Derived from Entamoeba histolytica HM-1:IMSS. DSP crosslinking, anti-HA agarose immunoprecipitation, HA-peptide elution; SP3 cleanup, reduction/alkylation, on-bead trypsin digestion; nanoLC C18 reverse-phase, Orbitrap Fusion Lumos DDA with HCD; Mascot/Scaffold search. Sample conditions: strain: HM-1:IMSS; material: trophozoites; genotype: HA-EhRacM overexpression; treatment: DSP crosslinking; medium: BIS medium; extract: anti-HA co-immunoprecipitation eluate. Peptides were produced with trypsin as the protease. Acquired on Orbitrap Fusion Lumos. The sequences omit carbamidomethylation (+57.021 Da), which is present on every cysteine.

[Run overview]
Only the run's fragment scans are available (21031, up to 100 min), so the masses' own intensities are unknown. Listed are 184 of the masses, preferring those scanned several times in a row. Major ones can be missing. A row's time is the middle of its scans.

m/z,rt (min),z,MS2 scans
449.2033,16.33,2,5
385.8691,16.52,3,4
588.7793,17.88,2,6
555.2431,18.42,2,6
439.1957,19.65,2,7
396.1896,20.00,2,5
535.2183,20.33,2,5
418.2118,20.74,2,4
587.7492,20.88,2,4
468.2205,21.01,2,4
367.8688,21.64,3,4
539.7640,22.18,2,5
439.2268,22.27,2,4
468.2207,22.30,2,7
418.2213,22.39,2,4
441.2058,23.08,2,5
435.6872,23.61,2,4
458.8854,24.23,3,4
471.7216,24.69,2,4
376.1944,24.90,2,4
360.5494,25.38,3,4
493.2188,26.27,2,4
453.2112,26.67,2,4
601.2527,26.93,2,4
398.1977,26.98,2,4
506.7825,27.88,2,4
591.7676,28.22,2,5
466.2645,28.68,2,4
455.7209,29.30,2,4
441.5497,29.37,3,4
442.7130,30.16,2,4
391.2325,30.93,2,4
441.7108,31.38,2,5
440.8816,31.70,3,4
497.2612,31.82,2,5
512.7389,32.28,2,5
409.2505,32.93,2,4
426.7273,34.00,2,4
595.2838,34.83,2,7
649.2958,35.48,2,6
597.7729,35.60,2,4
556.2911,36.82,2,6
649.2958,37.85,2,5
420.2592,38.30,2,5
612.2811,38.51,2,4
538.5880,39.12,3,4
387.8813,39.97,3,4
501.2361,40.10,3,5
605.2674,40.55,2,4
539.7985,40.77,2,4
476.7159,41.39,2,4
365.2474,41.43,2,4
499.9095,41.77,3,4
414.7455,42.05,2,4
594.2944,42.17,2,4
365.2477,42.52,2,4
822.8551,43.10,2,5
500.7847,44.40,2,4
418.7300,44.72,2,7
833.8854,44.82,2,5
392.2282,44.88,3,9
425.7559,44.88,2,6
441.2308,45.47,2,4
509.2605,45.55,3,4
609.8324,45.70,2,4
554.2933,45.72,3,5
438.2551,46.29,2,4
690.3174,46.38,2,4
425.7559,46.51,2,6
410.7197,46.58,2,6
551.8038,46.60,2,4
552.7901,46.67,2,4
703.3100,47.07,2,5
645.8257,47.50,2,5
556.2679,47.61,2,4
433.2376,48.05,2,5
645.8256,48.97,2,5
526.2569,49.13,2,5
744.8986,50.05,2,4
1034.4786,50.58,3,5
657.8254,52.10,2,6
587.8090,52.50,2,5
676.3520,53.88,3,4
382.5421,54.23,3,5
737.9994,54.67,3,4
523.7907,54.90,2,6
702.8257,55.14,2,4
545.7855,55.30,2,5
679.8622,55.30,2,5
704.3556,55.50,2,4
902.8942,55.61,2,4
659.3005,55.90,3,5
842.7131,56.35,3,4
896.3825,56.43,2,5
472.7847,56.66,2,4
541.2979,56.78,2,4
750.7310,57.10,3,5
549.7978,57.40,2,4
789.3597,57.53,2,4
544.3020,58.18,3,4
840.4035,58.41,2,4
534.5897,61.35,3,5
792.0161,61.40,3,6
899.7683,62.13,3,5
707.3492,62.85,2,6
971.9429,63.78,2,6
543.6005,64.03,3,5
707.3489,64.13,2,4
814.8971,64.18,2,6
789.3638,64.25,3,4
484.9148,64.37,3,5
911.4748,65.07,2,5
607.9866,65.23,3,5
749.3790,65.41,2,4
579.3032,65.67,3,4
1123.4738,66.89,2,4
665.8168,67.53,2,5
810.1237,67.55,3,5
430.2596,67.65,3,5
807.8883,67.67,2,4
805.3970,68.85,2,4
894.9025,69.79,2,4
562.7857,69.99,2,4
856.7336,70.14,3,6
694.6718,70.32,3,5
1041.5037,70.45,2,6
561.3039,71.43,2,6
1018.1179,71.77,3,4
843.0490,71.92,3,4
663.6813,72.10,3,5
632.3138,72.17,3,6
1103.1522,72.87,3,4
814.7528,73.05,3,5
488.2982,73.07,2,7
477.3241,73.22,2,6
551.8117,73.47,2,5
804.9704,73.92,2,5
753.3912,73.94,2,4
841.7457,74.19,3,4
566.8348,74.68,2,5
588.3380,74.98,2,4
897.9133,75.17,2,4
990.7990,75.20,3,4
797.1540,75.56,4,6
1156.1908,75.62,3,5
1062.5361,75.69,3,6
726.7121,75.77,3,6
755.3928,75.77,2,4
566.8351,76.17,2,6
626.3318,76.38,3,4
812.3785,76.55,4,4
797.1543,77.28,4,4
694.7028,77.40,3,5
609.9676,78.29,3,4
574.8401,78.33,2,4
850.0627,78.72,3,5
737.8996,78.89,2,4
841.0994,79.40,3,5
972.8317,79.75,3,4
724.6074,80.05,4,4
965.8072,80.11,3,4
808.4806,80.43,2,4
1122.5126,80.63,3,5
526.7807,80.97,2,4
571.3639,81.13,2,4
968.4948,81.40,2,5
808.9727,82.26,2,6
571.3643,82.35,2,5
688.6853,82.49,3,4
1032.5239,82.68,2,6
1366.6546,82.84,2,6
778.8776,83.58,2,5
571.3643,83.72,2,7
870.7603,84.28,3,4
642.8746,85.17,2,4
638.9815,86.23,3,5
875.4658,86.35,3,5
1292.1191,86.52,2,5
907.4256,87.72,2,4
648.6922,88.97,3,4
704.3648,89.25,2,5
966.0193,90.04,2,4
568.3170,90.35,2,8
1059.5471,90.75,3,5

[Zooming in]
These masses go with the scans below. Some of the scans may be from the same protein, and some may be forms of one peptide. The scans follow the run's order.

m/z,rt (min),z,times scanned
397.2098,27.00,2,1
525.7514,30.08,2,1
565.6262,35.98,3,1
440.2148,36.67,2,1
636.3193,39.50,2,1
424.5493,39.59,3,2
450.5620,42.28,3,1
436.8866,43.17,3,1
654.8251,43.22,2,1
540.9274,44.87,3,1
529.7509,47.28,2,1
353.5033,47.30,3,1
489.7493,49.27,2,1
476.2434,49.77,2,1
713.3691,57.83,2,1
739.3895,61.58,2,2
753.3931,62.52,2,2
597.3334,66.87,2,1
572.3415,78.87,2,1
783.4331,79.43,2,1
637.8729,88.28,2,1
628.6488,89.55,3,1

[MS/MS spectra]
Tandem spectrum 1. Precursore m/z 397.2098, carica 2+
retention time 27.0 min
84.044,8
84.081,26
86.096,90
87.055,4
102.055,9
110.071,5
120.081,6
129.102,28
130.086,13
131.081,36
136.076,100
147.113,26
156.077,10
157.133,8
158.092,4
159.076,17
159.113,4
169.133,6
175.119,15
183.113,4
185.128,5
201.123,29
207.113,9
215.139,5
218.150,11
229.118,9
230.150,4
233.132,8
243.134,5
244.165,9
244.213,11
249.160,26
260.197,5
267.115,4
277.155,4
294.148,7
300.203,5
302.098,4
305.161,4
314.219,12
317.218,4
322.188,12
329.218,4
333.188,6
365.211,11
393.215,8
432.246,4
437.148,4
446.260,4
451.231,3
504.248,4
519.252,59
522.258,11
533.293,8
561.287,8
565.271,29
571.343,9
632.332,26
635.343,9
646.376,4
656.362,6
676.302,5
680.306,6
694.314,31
Sequence: SALEVM[Oxidation]K
Confidence: fairly high
Protein: Uncharacterized protein (EHI_009650, C4LZ39)
What each peak is: 147.113 (y1) | 294.148 (y2) | 393.215 (y3) | 522.258 (y4) | 635.343 (y5) | 159.076 (b2) | 129.102 (y1-18) | 130.086 (y1-17) | 230.150 (y2-64) | 329.218 (y3-64) | 504.248 (y4-18) | 571.343 (y5-64) | 131.081 (a2) | 244.165 (a3) | 365.211 (precursor-64^2) | 84.044 (Imm-E-18) | 84.081 (Imm-K-17) | 86.096 (Imm-L/I) | 102.055 (Imm-E)

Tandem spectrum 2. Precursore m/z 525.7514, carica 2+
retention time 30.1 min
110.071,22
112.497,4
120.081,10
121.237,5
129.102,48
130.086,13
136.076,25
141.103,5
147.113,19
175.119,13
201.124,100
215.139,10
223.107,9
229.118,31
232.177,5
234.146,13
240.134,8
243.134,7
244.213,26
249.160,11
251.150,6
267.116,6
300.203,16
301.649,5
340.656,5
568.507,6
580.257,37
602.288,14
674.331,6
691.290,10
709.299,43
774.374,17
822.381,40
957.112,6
Sequence: DIIESGDSSK
Confidence: fairly high
Protein: FYVE-type domain-containing protein (EHI_092220, C4LUY7)
What each peak is: 147.113 (y1) | 234.146 (y2) | 580.257 (y6) | 709.299 (y7) | 822.381 (y8) | 229.118 (b2) | 129.102 (y1-18) | 130.086 (y1-17) | 691.290 (y7-18) | 201.124 (a2) | 215.139 (int(IE-28)) | 243.134 (int(IE))

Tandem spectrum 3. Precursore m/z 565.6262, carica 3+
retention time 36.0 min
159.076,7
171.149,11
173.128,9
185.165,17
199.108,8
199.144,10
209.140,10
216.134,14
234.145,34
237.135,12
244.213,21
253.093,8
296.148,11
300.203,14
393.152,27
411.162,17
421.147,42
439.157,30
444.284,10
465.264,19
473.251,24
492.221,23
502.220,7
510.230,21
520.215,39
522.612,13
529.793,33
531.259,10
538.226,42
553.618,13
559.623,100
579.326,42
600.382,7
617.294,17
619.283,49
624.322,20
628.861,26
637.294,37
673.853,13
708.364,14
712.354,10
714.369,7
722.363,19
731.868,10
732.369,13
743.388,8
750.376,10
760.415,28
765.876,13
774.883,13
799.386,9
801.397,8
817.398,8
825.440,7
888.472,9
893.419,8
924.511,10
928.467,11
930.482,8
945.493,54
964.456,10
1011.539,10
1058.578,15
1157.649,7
Sequence: EGDHVVIGQCRPLSK
Confidence: high
Protein: 40S ribosomal protein S11, putative (EHI_155410, C4LW92)
What each peak is: 234.145 (y2) | 444.284 (y4) | 600.382 (y5) | 760.415 (y6) | 888.472 (y7) | 945.493 (y8) | 473.251 (y8^2) | 1058.578 (y9) | 529.793 (y9^2) | 1157.649 (y10) | 579.326 (y10^2) | 628.861 (y11^2) | 465.264 (y12^3) | 522.612 (y14^3) | 439.157 (b4) | 538.226 (b5) | 637.294 (b6) | 750.376 (b7) | 774.883 (b14^2) | 216.134 (y2-18) | 743.388 (y6-17) | 928.467 (y8-17) | 421.147 (b4-18) | 520.215 (b5-18) | 619.283 (b6-18) | 732.369 (b7-18) | 617.294 (b11-18^2) | 722.363 (b13-18^2) | 765.876 (b14-18^2) | 159.076 (a2) | 411.162 (a4) | 510.230 (a5) | 559.623 (precursor-18^3) | 171.149 (int(VV-28)) | 199.144 (int(VV)) | 209.140 (int(HV-28)) | 237.135 (int(HV)) | 253.093 (int(DH)) | 502.220 (int(GQCR))

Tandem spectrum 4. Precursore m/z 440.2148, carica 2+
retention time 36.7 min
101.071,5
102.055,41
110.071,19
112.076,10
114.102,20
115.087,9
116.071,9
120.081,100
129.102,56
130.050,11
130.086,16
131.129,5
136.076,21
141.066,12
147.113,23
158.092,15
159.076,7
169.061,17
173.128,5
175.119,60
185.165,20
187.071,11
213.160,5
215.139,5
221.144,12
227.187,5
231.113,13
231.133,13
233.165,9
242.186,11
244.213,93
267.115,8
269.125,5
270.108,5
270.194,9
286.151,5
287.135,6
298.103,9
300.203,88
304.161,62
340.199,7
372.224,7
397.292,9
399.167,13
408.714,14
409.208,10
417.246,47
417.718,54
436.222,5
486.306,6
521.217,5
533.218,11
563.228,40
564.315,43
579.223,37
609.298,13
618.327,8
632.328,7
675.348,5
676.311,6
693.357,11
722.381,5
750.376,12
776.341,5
Sequence: EGEFIER
Confidence: high
Protein: FYVE-type domain-containing protein (EHI_092220, C4LUY7)
What each peak is: 175.119 (y1) | 304.161 (y2) | 417.246 (y3) | 564.315 (y4) | 693.357 (y5) | 750.376 (y6) | 187.071 (b2) | 158.092 (y1-17) | 286.151 (y2-18) | 287.135 (y2-17) | 675.348 (y5-18) | 169.061 (b2-18) | 298.103 (b3-18) | 102.055 (a1) | 159.076 (a2) | 120.081 (Imm-F)

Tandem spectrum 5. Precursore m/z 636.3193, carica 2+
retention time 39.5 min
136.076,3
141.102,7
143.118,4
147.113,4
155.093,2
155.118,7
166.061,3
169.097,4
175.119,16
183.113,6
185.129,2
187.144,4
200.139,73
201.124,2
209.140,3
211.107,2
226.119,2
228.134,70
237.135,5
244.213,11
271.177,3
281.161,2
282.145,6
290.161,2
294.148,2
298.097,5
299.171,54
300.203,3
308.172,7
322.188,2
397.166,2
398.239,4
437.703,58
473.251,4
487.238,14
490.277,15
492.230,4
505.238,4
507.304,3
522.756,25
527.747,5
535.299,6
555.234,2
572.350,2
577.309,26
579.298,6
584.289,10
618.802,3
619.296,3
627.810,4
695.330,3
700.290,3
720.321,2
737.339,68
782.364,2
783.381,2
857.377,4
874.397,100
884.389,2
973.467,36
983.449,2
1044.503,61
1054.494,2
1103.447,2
Sequence: NIAVHCSPAFR
Confidence: high
Protein: 40S ribosomal protein S11, putative (EHI_155410, C4LW92)
What each peak is: 175.119 (y1) | 322.188 (y2) | 490.277 (y4) | 577.309 (y5) | 737.339 (y6) | 874.397 (y7) | 437.703 (y7^2) | 973.467 (y8) | 487.238 (y8^2) | 1044.503 (y9) | 522.756 (y9^2) | 579.298 (y10^2) | 228.134 (b2) | 299.171 (b3) | 398.239 (b4) | 535.299 (b5) | 695.330 (b6) | 782.364 (b7) | 473.251 (y4-17) | 857.377 (y7-17) | 211.107 (b2-17) | 281.161 (b3-18) | 282.145 (b3-17) | 200.139 (a2) | 271.177 (a3) | 507.304 (a5) | 627.810 (precursor-17^2) | 141.102 (int(PA-28)) | 169.097 (int(PA)) | 185.129 (int(IA)) | 209.140 (int(VH-28)) | 237.135 (int(VH)) | 298.097 (int(HC)) | 308.172 (int(AVH)) | 397.166 (int(VHC))

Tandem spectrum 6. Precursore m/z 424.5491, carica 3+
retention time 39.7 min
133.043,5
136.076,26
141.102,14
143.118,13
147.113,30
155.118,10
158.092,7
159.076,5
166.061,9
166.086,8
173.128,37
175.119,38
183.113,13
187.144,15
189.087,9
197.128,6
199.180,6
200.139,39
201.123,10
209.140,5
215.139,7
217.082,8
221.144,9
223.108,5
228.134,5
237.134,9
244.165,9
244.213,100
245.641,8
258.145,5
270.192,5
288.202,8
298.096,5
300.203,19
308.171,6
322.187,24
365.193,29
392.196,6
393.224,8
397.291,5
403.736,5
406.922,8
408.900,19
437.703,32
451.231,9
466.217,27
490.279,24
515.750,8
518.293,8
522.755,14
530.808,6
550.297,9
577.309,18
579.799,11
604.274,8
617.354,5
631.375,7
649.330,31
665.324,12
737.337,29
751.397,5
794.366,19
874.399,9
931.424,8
Same neutral mass as scan 5, in a different charge state and at about the same time. The peaks in common include that scan's y1, y2, y4, y5, y6, y7, y7^2 and y9^2.
Sequence: NIAVHCSPAFR
Confidence: high
Protein: 40S ribosomal protein S11, putative (EHI_155410, C4LW92)
What each peak is: 175.119 (y1) | 322.187 (y2) | 393.224 (y3) | 490.279 (y4) | 245.641 (y4^2) | 577.309 (y5) | 737.337 (y6) | 874.399 (y7) | 437.703 (y7^2) | 522.755 (y9^2) | 228.134 (b2) | 158.092 (y1-17) | 200.139 (a2) | 308.171 (int(AVH)) | 133.043 (Imm-C(cam))

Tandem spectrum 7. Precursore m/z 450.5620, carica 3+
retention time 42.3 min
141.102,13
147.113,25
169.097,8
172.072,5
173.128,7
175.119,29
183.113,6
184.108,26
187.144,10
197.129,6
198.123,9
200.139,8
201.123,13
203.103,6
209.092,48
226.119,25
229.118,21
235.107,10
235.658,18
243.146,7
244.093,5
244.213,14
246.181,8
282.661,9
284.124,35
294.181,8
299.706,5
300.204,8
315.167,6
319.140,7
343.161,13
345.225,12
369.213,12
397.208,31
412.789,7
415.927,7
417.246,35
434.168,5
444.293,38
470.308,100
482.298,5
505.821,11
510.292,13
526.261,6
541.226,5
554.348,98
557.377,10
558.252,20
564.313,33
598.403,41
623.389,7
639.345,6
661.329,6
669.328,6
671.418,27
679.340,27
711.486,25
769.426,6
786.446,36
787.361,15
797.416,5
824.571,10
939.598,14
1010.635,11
Sequence: NEKGEIDFGNVK
Confidence: high
Protein: a variant or close relative of 40S ribosomal protein S11, putative (EHI_155410, C4LW92)
What each peak is: 147.113 (y1) | 246.181 (y2) | 417.246 (y4) | 564.313 (y5) | 282.661 (y5^2) | 679.340 (y6) | 244.093 (b2) | 558.252 (b5) | 661.329 (y6-18) | 541.226 (b5-17)
Apparently also in the isolation window: NKPADLIKPVVR (3+, m/z 450.61): 175.119 (y1) | 243.146 (b2) | 470.308 (y4) | 526.261 (b5) | 598.403 (y5) | 639.345 (b6) | 711.486 (y6) | 824.571 (y7) | 939.598 (y8) | 1010.635 (y9)

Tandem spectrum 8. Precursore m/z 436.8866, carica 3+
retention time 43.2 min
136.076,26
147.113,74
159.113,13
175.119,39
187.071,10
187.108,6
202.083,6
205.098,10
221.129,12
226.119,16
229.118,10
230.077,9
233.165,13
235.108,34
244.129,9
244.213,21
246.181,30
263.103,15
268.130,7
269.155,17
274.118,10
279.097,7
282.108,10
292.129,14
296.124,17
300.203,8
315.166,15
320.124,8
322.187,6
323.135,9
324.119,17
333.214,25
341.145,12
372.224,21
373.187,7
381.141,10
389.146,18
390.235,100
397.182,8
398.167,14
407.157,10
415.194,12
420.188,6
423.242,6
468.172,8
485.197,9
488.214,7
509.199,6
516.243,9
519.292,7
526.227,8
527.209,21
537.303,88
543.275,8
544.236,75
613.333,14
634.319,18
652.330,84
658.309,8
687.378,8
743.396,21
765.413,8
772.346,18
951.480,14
Sequence: NDKGEIDFGSVK
Confidence: high
Protein: 40S ribosomal protein S11, putative (EHI_155410, C4LW92)
What each peak is: 147.113 (y1) | 246.181 (y2) | 333.214 (y3) | 390.235 (y4) | 537.303 (y5) | 269.155 (y5^2) | 652.330 (y6) | 765.413 (y7) | 951.480 (y9) | 230.077 (b2) | 415.194 (b4) | 544.236 (b5) | 772.346 (b7) | 372.224 (y4-18) | 187.108 (y4-17^2) | 519.292 (y5-18) | 634.319 (y6-18) | 341.145 (b3-17) | 397.182 (b4-18) | 398.167 (b4-17) | 526.227 (b5-18) | 527.209 (b5-17) | 202.083 (a2) | 516.243 (a5) | 187.071 (int(GE)) | 205.098 (int(FG)) | 229.118 (int(ID)) | 235.108 (int(DF-28)) | 244.129 (int(DK)) | 263.103 (int(DF)) | 274.118 (int(FGS-18)) | 292.129 (int(FGS)) | 315.166 (int(KGE)) | 320.124 (int(DFG)) | 407.157 (int(DFGS))

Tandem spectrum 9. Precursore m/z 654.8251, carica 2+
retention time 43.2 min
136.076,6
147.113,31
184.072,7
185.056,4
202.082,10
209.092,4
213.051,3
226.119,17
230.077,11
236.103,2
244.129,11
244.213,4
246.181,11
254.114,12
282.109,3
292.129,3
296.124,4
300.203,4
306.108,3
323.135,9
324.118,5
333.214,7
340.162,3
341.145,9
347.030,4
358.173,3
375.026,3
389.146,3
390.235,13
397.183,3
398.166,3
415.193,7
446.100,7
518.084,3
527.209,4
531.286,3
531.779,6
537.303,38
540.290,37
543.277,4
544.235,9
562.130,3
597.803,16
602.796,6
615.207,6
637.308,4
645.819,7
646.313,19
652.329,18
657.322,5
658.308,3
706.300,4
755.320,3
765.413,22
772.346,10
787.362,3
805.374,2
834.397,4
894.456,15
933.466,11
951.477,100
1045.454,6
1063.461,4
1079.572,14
The same neutral mass as scan 8, at another charge and at about the same time. Shared peaks include that scan's y1, y2, y3, y4, y5, y6, y7 and y9.
Sequence: NDKGEIDFGSVK
Confidence: high
Protein: 40S ribosomal protein S11, putative (EHI_155410, C4LW92)
What each peak is: 147.113 (y1) | 246.181 (y2) | 333.214 (y3) | 390.235 (y4) | 537.303 (y5) | 652.329 (y6) | 765.413 (y7) | 894.456 (y8) | 951.477 (y9) | 1079.572 (y10) | 540.290 (y10^2) | 597.803 (y11^2) | 230.077 (b2) | 358.173 (b3) | 415.193 (b4) | 544.235 (b5) | 657.322 (b6) | 772.346 (b7) | 1063.461 (b10) | 933.466 (y9-18) | 531.286 (y10-18^2) | 531.779 (y10-17^2) | 213.051 (b2-17) | 340.162 (b3-18) | 341.145 (b3-17) | 397.183 (b4-18) | 398.166 (b4-17) | 527.209 (b5-17) | 755.320 (b7-17) | 1045.454 (b10-18) | 202.082 (a2) | 645.819 (precursor-18^2) | 646.313 (precursor-17^2) | 244.129 (int(DK)) | 292.129 (int(FGS))

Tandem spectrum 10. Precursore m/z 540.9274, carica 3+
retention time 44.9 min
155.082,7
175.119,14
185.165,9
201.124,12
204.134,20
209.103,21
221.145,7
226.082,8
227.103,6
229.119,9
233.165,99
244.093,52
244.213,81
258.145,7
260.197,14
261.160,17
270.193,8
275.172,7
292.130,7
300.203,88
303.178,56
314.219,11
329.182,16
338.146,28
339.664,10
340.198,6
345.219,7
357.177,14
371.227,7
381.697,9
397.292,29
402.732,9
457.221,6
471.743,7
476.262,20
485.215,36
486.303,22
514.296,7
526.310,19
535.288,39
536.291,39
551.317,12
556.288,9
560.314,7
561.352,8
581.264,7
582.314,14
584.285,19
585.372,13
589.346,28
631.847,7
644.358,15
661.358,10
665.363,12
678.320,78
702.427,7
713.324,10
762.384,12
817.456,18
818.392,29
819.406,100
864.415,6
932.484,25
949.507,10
Sequence: AHEFVENENYQLK
Confidence: fairly high
Protein: FYVE-type domain-containing protein (EHI_092220, C4LUY7)
What each peak is: 260.197 (y2) | 551.317 (y4) | 665.363 (y5) | 209.103 (b2) | 338.146 (b3) | 485.215 (b4) | 584.285 (b5) | 713.324 (b6) | 371.227 (y3-17) | 457.221 (a4) | 556.288 (a5)

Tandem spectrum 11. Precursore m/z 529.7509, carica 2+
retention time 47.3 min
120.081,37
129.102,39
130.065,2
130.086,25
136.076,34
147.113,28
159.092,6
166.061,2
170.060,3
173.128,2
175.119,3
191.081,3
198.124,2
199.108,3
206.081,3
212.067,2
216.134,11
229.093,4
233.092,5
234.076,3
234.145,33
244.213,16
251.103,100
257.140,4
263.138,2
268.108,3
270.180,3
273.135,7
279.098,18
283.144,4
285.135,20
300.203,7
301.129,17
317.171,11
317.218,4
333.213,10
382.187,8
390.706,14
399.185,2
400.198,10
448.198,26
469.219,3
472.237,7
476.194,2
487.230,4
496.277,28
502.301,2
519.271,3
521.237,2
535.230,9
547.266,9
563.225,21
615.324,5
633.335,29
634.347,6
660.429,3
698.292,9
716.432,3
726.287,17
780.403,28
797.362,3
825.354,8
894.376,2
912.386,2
Sequence: DYFHYVSK
Confidence: high
Protein: 40S ribosomal protein S11, putative (EHI_155410, C4LW92)
What each peak is: 147.113 (y1) | 234.145 (y2) | 333.213 (y3) | 496.277 (y4) | 633.335 (y5) | 317.171 (y5^2) | 780.403 (y6) | 390.706 (y6^2) | 472.237 (y7^2) | 279.098 (b2) | 563.225 (b4) | 726.287 (b5) | 825.354 (b6) | 912.386 (b7) | 129.102 (y1-18) | 130.086 (y1-17) | 216.134 (y2-18) | 615.324 (y5-18) | 894.376 (b7-18) | 251.103 (a2) | 535.230 (a4) | 698.292 (a5) | 797.362 (a6) | 521.237 (precursor-17^2) | 257.140 (int(FH-28)) | 263.138 (int(YV)) | 273.135 (int(HY-28)) | 285.135 (int(FH)) | 301.129 (int(HY)) | 400.198 (int(HYV)) | 448.198 (int(YFH)) | 487.230 (int(HYVS)) | 547.266 (int(FHYV)) | 120.081 (Imm-F) | 136.076 (Imm-Y)

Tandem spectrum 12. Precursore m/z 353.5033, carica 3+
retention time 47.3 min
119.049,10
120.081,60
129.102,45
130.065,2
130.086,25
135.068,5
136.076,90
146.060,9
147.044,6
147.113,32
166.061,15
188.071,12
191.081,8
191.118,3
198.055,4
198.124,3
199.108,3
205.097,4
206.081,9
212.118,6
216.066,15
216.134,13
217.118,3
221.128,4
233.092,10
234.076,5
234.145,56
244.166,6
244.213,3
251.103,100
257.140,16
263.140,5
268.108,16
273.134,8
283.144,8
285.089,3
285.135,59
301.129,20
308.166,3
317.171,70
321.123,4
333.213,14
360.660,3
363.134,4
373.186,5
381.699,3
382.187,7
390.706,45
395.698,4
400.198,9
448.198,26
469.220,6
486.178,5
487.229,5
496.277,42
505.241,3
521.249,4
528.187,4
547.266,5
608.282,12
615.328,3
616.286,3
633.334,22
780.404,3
The same neutral mass as scan 11, at another charge and at about the same time. Shared peaks include scan 11's y1, y2, y3, y4, y5, y5^2, y6 and y6^2.
Sequence: DYFHYVSK
Confidence: high
Protein: 40S ribosomal protein S11, putative (EHI_155410, C4LW92)
What each peak is: 147.113 (y1) | 234.145 (y2) | 333.213 (y3) | 496.277 (y4) | 633.334 (y5) | 317.171 (y5^2) | 780.404 (y6) | 390.706 (y6^2) | 129.102 (y1-18) | 130.086 (y1-17) | 216.134 (y2-18) | 217.118 (y2-17) | 615.328 (y5-18) | 308.166 (y5-18^2) | 381.699 (y6-18^2) | 251.103 (a2) | 257.140 (int(FH-28)) | 263.140 (int(YV)) | 273.134 (int(HY-28)) | 285.135 (int(FH)) | 301.129 (int(HY)) | 400.198 (int(HYV)) | 448.198 (int(YFH)) | 487.229 (int(HYVS)) | 547.266 (int(FHYV)) | 120.081 (Imm-F) | 136.076 (Imm-Y)

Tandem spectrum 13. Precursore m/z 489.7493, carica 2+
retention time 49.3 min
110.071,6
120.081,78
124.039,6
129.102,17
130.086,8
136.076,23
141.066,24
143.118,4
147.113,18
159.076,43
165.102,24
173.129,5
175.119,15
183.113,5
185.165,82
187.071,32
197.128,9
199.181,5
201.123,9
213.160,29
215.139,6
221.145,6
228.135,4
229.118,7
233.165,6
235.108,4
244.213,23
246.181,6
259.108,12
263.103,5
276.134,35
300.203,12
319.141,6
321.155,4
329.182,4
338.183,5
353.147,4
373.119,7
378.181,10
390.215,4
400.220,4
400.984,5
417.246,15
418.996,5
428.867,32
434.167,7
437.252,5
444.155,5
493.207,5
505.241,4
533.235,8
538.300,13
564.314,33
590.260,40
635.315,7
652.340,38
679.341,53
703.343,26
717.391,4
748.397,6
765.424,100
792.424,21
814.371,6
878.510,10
Against scan 7, this peptide measures about 371.18 Da lighter. The peaks in common include scan 7's y1, y2, y4, y5 and y6. Moved by the same mass: scan 7's b5 to 187.071 (b2 here).
Sequence: GEIDFGNVK
Confidence: high
Protein: a variant or close relative of 40S ribosomal protein S11, putative (EHI_155410, C4LW92)
What each peak is: 147.113 (y1) | 246.181 (y2) | 417.246 (y4) | 564.314 (y5) | 679.341 (y6) | 792.424 (y7) | 187.071 (b2) | 129.102 (y1-18) | 130.086 (y1-17) | 400.220 (y4-17) | 814.371 (b8-18) | 159.076 (a2) | 319.141 (int(FGN)) | 434.167 (int(DFGN)) | 120.081 (Imm-F)
Apparently also in the isolation window: VILNTVYR (2+, m/z 489.29): 175.119 (y1) | 213.160 (b2) | 338.183 (y2) | 437.252 (y3) | 538.300 (y4) | 652.340 (y5) | 765.424 (y6) | 878.510 (y7)

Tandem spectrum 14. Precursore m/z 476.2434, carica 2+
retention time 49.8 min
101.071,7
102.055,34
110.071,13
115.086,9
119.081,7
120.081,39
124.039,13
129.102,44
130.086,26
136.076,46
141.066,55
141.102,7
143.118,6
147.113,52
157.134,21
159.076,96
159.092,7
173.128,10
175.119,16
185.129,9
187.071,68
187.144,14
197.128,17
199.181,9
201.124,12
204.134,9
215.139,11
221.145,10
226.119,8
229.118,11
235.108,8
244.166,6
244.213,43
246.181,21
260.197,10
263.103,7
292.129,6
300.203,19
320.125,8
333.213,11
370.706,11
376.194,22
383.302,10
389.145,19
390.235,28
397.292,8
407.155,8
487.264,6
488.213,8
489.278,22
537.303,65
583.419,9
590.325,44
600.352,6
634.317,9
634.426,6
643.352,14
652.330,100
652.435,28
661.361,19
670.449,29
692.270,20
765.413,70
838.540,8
Compared with scan 9, the neutral mass is about 357.16 Da lighter. Shared peaks include that scan's y1, y2, y3, y4, y5, y6 and y7. Moved by the same mass: scan 9's b5 to 187.071 (b2 here).
Sequence: GEIDFGSVK
Confidence: high
Protein: 40S ribosomal protein S11, putative (EHI_155410, C4LW92)
What each peak is: 147.113 (y1) | 246.181 (y2) | 333.213 (y3) | 390.235 (y4) | 537.303 (y5) | 652.330 (y6) | 765.413 (y7) | 187.071 (b2) | 129.102 (y1-18) | 130.086 (y1-17) | 634.317 (y6-18) | 159.076 (a2) | 201.124 (int(ID-28)) | 229.118 (int(ID)) | 235.108 (int(DF-28)) | 263.103 (int(DF)) | 292.129 (int(FGS)) | 320.125 (int(DFG)) | 407.155 (int(DFGS)) | 102.055 (Imm-E) | 120.081 (Imm-F)

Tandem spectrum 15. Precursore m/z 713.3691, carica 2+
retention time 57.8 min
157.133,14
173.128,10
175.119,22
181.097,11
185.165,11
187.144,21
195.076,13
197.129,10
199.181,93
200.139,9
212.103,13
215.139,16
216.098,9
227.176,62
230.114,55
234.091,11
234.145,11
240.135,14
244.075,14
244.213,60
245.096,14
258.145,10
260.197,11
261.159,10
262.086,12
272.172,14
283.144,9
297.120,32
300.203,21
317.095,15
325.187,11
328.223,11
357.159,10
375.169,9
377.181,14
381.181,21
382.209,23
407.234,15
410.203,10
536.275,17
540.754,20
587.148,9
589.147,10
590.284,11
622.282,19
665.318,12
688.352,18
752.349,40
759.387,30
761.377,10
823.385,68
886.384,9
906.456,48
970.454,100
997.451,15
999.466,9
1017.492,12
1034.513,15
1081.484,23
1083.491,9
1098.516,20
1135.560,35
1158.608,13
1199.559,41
Sequence: ILTQFASEEM[Oxidation]LK
Confidence: high
Protein: FYVE-type domain-containing protein (EHI_092220, C4LUY7)
What each peak is: 260.197 (y2) | 407.234 (y3) | 536.275 (y4) | 665.318 (y5) | 752.349 (y6) | 823.385 (y7) | 970.454 (y8) | 1098.516 (y9) | 1199.559 (y10) | 227.176 (b2) | 328.223 (b3) | 688.352 (y6-64) | 759.387 (y7-64) | 906.456 (y8-64) | 1034.513 (y9-64) | 1081.484 (y9-17) | 540.754 (y9-18^2) | 1135.560 (y10-64) | 199.181 (a2) | 377.181 (int(TQF))

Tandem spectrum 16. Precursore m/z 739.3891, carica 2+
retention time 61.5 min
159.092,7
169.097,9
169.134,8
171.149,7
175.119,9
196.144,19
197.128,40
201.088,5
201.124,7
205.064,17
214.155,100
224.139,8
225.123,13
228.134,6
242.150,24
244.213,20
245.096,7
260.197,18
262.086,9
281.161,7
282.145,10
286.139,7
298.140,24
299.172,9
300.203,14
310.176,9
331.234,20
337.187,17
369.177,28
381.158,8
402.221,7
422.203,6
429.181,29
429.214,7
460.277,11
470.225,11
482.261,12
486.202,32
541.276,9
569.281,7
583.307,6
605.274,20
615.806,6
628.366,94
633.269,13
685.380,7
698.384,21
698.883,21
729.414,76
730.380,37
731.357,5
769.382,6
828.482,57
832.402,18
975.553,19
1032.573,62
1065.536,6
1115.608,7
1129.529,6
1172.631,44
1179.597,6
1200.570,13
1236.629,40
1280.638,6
Sequence: QIGM[Oxidation]GFVTPAEAIK
Confidence: high
Protein: a variant or close relative of 40S ribosomal protein S11, putative (EHI_155410, C4LW92)
What each peak is: 260.197 (y2) | 331.234 (y3) | 460.277 (y4) | 628.366 (y6) | 729.414 (y7) | 828.482 (y8) | 975.553 (y9) | 1032.573 (y10) | 1179.597 (y11) | 1236.629 (y12) | 242.150 (b2) | 299.172 (b3) | 1115.608 (y11-64) | 1172.631 (y12-64) | 224.139 (b2-18) | 225.123 (b2-17) | 281.161 (b3-18) | 282.145 (b3-17) | 429.181 (b4-17) | 486.202 (b5-17) | 633.269 (b6-17) | 731.357 (b7-18) | 832.402 (b8-18) | 1129.529 (b11-18) | 1200.570 (b12-18) | 214.155 (a2) | 730.380 (precursor-18^2) | 169.097 (int(PA)) | 201.088 (int(AE)) | 201.124 (int(VT)) | 205.064 (int(GM[Oxidation])) | 262.086 (int(GM[Oxidation]G)) | 298.140 (int(PAE)) | 369.177 (int(PAEA)) | 482.261 (int(PAEAI))

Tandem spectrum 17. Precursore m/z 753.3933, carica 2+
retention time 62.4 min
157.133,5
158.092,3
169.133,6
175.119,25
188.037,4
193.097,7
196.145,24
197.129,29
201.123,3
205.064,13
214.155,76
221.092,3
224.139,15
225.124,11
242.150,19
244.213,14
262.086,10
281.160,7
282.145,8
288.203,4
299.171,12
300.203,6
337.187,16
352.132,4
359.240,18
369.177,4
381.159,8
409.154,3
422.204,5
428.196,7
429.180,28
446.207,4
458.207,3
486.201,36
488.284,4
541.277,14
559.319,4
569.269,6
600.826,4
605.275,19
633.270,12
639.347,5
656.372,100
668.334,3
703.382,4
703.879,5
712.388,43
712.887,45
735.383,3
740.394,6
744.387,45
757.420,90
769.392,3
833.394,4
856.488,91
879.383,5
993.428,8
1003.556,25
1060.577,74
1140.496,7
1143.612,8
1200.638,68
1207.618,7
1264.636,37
Sequence: QIGM[Oxidation]GFVTPAEAIR
Confidence: high
Protein: 40S ribosomal protein S11, putative (EHI_155410, C4LW92)
What each peak is: 175.119 (y1) | 288.203 (y2) | 359.240 (y3) | 488.284 (y4) | 559.319 (y5) | 656.372 (y6) | 757.420 (y7) | 856.488 (y8) | 1003.556 (y9) | 1060.577 (y10) | 1207.618 (y11) | 1264.636 (y12) | 242.150 (b2) | 299.171 (b3) | 446.207 (b4) | 158.092 (y1-17) | 639.347 (y6-17) | 740.394 (y7-17) | 1143.612 (y11-64) | 1200.638 (y12-64) | 224.139 (b2-18) | 225.124 (b2-17) | 281.160 (b3-18) | 282.145 (b3-17) | 428.196 (b4-18) | 429.180 (b4-17) | 486.201 (b5-17) | 633.270 (b6-17) | 833.394 (b8-17) | 214.155 (a2) | 744.387 (precursor-18^2) | 201.123 (int(VT)) | 205.064 (int(GM[Oxidation])) | 262.086 (int(GM[Oxidation]G)) | 352.132 (int(M[Oxidation]GF)) | 369.177 (int(PAEA)) | 409.154 (int(GM[Oxidation]GF))

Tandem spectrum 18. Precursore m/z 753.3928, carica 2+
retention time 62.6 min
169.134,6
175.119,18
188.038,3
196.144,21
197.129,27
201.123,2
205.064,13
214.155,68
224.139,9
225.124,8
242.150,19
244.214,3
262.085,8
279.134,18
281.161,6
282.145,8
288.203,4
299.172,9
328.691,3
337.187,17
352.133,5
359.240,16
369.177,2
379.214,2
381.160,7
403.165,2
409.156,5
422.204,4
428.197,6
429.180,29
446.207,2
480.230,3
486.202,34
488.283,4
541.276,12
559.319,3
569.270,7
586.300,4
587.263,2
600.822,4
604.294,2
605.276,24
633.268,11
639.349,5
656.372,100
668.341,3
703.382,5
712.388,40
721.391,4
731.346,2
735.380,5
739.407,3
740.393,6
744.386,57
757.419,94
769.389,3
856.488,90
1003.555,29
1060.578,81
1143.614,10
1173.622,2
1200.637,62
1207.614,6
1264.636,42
The same precursor as scan 17 and at about the same time. Recurring here: that scan's y5, y6, y7, y8, y9, y10, y11 and y12.
Sequence: QIGM[Oxidation]GFVTPAEAIR
Confidence: high
Protein: 40S ribosomal protein S11, putative (EHI_155410, C4LW92)
What each peak is: 175.119 (y1) | 288.203 (y2) | 359.240 (y3) | 488.283 (y4) | 559.319 (y5) | 656.372 (y6) | 757.419 (y7) | 379.214 (y7^2) | 856.488 (y8) | 1003.555 (y9) | 1060.578 (y10) | 1207.614 (y11) | 1264.636 (y12) | 242.150 (b2) | 299.172 (b3) | 446.207 (b4) | 639.349 (y6-17) | 739.407 (y7-18) | 740.393 (y7-17) | 1143.614 (y11-64) | 1200.637 (y12-64) | 224.139 (b2-18) | 225.124 (b2-17) | 281.161 (b3-18) | 282.145 (b3-17) | 428.197 (b4-18) | 429.180 (b4-17) | 486.202 (b5-17) | 586.300 (b6-64) | 633.268 (b6-17) | 214.155 (a2) | 721.391 (precursor-64^2) | 744.386 (precursor-18^2) | 201.123 (int(VT)) | 205.064 (int(GM[Oxidation])) | 262.085 (int(GM[Oxidation]G)) | 352.133 (int(M[Oxidation]GF)) | 369.177 (int(PAEA)) | 409.156 (int(GM[Oxidation]GF))

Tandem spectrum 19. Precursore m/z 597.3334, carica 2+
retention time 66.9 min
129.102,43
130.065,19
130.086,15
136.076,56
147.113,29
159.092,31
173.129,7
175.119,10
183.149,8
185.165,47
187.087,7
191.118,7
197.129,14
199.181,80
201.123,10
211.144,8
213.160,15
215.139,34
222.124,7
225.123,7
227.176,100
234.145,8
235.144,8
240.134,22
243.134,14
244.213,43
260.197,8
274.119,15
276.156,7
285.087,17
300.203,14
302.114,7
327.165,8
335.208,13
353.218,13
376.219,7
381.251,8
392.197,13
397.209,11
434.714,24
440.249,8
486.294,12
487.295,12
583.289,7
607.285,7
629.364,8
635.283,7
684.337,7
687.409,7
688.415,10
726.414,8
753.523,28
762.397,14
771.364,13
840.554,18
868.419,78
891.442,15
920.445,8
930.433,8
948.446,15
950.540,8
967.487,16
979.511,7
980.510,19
Sequence: LLVPSTWYSK
Confidence: high
Protein: FYVE-type domain-containing protein (EHI_092220, C4LUY7)
What each peak is: 147.113 (y1) | 234.145 (y2) | 397.209 (y3) | 583.289 (y4) | 684.337 (y5) | 771.364 (y6) | 868.419 (y7) | 434.714 (y7^2) | 967.487 (y8) | 227.176 (b2) | 129.102 (y1-18) | 130.086 (y1-17) | 199.181 (a2) | 185.165 (int(LV-28)) | 197.129 (int(VP)) | 213.160 (int(LV)) | 635.283 (int(PSTWY)) | 136.076 (Imm-Y) | 159.092 (Imm-W)

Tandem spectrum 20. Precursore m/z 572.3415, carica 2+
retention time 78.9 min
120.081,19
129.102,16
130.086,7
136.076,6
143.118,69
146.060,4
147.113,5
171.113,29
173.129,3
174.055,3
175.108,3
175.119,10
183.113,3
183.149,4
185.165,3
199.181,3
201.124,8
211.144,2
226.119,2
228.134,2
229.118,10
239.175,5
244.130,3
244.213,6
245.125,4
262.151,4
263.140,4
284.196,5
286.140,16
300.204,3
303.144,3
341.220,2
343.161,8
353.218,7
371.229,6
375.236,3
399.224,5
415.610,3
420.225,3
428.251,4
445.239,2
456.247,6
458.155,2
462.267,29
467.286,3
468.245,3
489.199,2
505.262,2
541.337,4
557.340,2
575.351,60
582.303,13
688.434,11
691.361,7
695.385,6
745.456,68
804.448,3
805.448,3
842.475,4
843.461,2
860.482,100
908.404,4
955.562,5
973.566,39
Sequence: GIIDGIISLSR
Confidence: high
Protein: FYVE-type domain-containing protein (EHI_092220, C4LUY7)
What each peak is: 175.119 (y1) | 262.151 (y2) | 375.236 (y3) | 462.267 (y4) | 575.351 (y5) | 688.434 (y6) | 745.456 (y7) | 860.482 (y8) | 973.566 (y9) | 171.113 (b2) | 284.196 (b3) | 399.224 (b4) | 456.247 (b5) | 245.125 (y2-17) | 445.239 (y4-17) | 557.340 (y5-18) | 842.475 (y8-18) | 843.461 (y8-17) | 955.562 (y9-18) | 143.118 (a2) | 371.229 (a4) | 428.251 (a5) | 173.129 (int(IS-28)) | 183.113 (int(IS-18)) | 201.124 (int(IS)) | 229.118 (int(ID)) | 286.140 (int(IDG))

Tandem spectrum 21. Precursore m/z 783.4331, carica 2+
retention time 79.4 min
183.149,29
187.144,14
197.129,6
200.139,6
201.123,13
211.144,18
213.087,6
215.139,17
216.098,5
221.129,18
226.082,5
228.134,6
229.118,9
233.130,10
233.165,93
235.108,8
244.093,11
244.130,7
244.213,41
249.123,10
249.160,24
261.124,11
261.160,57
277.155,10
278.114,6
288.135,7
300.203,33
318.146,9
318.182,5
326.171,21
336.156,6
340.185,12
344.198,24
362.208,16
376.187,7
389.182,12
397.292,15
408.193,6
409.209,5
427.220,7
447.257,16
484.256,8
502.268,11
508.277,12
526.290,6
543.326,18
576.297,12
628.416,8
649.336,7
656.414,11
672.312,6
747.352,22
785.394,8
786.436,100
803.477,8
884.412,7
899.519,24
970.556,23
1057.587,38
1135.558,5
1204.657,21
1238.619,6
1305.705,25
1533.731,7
Sequence: FLTFSALPIESVNK
Confidence: high
Protein: FYVE-type domain-containing protein (EHI_092220, C4LUY7)
What each peak is: 447.257 (y4) | 576.297 (y5) | 786.436 (y7) | 899.519 (y8) | 970.556 (y9) | 1057.587 (y10) | 1204.657 (y11) | 261.160 (b2) | 362.208 (b3) | 1305.705 (b12) | 244.130 (y2-17) | 344.198 (b3-18) | 649.336 (b6-18) | 233.165 (a2) | 183.149 (int(LP-28)) | 187.144 (int(LT-28)) | 197.129 (int(LT-18)) | 211.144 (int(LP)) | 215.139 (int(LT)) | 221.129 (int(TF-28)) | 235.108 (int(FS)) | 249.123 (int(TF)) | 318.146 (int(TFS-18)) | 336.156 (int(TFS)) | 340.185 (int(PIE)) | 427.220 (int(PIES)) | 526.290 (int(PIESV))

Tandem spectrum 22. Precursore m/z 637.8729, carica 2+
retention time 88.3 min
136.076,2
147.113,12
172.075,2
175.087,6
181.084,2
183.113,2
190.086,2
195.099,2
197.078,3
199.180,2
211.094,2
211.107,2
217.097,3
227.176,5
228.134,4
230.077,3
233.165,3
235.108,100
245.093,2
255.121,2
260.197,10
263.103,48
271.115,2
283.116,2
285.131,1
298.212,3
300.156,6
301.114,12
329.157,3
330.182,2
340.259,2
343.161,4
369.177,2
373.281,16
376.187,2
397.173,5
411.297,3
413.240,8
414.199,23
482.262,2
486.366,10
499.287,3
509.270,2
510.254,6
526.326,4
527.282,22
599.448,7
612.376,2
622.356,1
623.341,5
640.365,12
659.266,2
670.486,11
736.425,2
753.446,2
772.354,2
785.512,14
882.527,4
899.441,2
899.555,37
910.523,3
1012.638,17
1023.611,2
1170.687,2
Sequence: DFINDALIILK
Confidence: high
Protein: FYVE-type domain-containing protein (EHI_092220, C4LUY7)
What each peak is: 147.113 (y1) | 260.197 (y2) | 373.281 (y3) | 486.366 (y4) | 599.448 (y5) | 670.486 (y6) | 785.512 (y7) | 899.555 (y8) | 1012.638 (y9) | 263.103 (b2) | 376.187 (b3) | 882.527 (y8-17) | 245.093 (b2-18) | 659.266 (b6-17) | 772.354 (b7-17) | 235.108 (a2) | 199.180 (int(LI-28)) | 227.176 (int(LI)) | 228.134 (int(IN)) | 230.077 (int(ND)) | 298.212 (int(ALI)) | 300.156 (int(DAL)) | 301.114 (int(NDA)) | 340.259 (int(LII)) | 343.161 (int(IND)) | 411.297 (int(ALII)) | 413.240 (int(DALI)) | 414.199 (int(INDA))

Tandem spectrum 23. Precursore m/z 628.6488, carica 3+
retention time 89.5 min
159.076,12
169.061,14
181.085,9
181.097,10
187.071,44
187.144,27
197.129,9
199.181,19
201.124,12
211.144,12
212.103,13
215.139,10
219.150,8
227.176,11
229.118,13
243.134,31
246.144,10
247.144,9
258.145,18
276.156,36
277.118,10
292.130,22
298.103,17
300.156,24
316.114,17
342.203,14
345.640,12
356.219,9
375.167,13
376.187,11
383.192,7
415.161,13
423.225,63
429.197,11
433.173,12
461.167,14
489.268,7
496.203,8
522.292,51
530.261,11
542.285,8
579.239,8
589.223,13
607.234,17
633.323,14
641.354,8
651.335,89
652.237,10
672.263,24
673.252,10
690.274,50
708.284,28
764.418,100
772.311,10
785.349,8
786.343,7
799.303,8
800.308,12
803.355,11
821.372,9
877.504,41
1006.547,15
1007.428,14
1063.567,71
Sequence: EGEYQTIGEIIEVFEK
Confidence: high
Protein: FYVE-type domain-containing protein (EHI_092220, C4LUY7)
What each peak is: 276.156 (y2) | 423.225 (y3) | 522.292 (y4) | 651.335 (y5) | 764.418 (y6) | 877.504 (y7) | 1006.547 (y8) | 1063.567 (y9) | 187.071 (b2) | 316.114 (b3) | 607.234 (b5) | 708.284 (b6) | 821.372 (b7) | 1007.428 (b9) | 258.145 (y2-18) | 633.323 (y5-18) | 169.061 (b2-18) | 298.103 (b3-18) | 461.167 (b4-18) | 589.223 (b5-18) | 690.274 (b6-18) | 803.355 (b7-18) | 159.076 (a2) | 579.239 (a5) | 187.144 (int(TI-28)) | 197.129 (int(TI-18)) | 199.181 (int(II-28)) | 201.124 (int(EV-28)) | 215.139 (int(TI)) | 219.150 (int(VF-28)) | 227.176 (int(II)) | 229.118 (int(EV)) | 243.134 (int(EI)) | 247.144 (int(VF)) | 277.118 (int(FE)) | 292.130 (int(YQ)) | 300.156 (int(IGE)) | 342.203 (int(IEV)) | 356.219 (int(EII)) | 376.187 (int(EVF)) | 489.268 (int(IEVF))

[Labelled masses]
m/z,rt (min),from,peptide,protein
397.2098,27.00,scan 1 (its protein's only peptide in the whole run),SALEVM[Oxidation]K,Uncharacterized protein (C4LZ39) (rests on one peptide)
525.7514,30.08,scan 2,DIIESGDSSK,FYVE-type domain-containing protein (C4LUY7)
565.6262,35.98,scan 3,EGDHVVIGQCRPLSK,"40S ribosomal protein S11, putative (C4LW92)"
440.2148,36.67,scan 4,EGEFIER,FYVE-type domain-containing protein (C4LUY7)
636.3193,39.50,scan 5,NIAVHCSPAFR,"40S ribosomal protein S11, putative (C4LW92)"
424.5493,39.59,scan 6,NIAVHCSPAFR,"40S ribosomal protein S11, putative (C4LW92)"
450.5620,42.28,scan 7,NEKGEIDFGNVK,"a variant or close relative of 40S ribosomal protein S11, putative (C4LW92)"
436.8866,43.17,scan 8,NDKGEIDFGSVK,"40S ribosomal protein S11, putative (C4LW92)"
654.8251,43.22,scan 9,NDKGEIDFGSVK,"40S ribosomal protein S11, putative (C4LW92)"
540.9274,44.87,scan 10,AHEFVENENYQLK,FYVE-type domain-containing protein (C4LUY7)
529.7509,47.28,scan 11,DYFHYVSK,"40S ribosomal protein S11, putative (C4LW92)"
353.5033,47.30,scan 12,DYFHYVSK,"40S ribosomal protein S11, putative (C4LW92)"
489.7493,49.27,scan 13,GEIDFGNVK,"a variant or close relative of 40S ribosomal protein S11, putative (C4LW92)"
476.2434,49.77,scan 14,GEIDFGSVK,"40S ribosomal protein S11, putative (C4LW92)"
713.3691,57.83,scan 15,ILTQFASEEM[Oxidation]LK,FYVE-type domain-containing protein (C4LUY7)
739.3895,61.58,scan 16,QIGM[Oxidation]GFVTPAEAIK,"a variant or close relative of 40S ribosomal protein S11, putative (C4LW92)"
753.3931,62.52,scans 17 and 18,QIGM[Oxidation]GFVTPAEAIR,"40S ribosomal protein S11, putative (C4LW92)"
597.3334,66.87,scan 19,LLVPSTWYSK,FYVE-type domain-containing protein (C4LUY7)
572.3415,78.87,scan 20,GIIDGIISLSR,FYVE-type domain-containing protein (C4LUY7)
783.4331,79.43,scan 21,FLTFSALPIESVNK,FYVE-type domain-containing protein (C4LUY7)
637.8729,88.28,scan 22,DFINDALIILK,FYVE-type domain-containing protein (C4LUY7)
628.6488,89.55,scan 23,EGEYQTIGEIIEVFEK,FYVE-type domain-containing protein (C4LUY7)

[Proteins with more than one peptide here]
- Scans 2, 4, 10, 15, 19, 20, 21, 22 and 23: 9 peptides of FYVE-type domain-containing protein (EHI_092220, C4LUY7). These scans cover residues 186-214, 228-246, 388-397, 450-460, 799-812 and 1087-1107 of its 1311 residues.
- Scans 3, 5, 6, 7, 8, 9, 11, 12, 13, 14, 16, 17 and 18: 9 peptides of 40S ribosomal protein S11, putative (EHI_155410, C4LW92) or of its close relatives.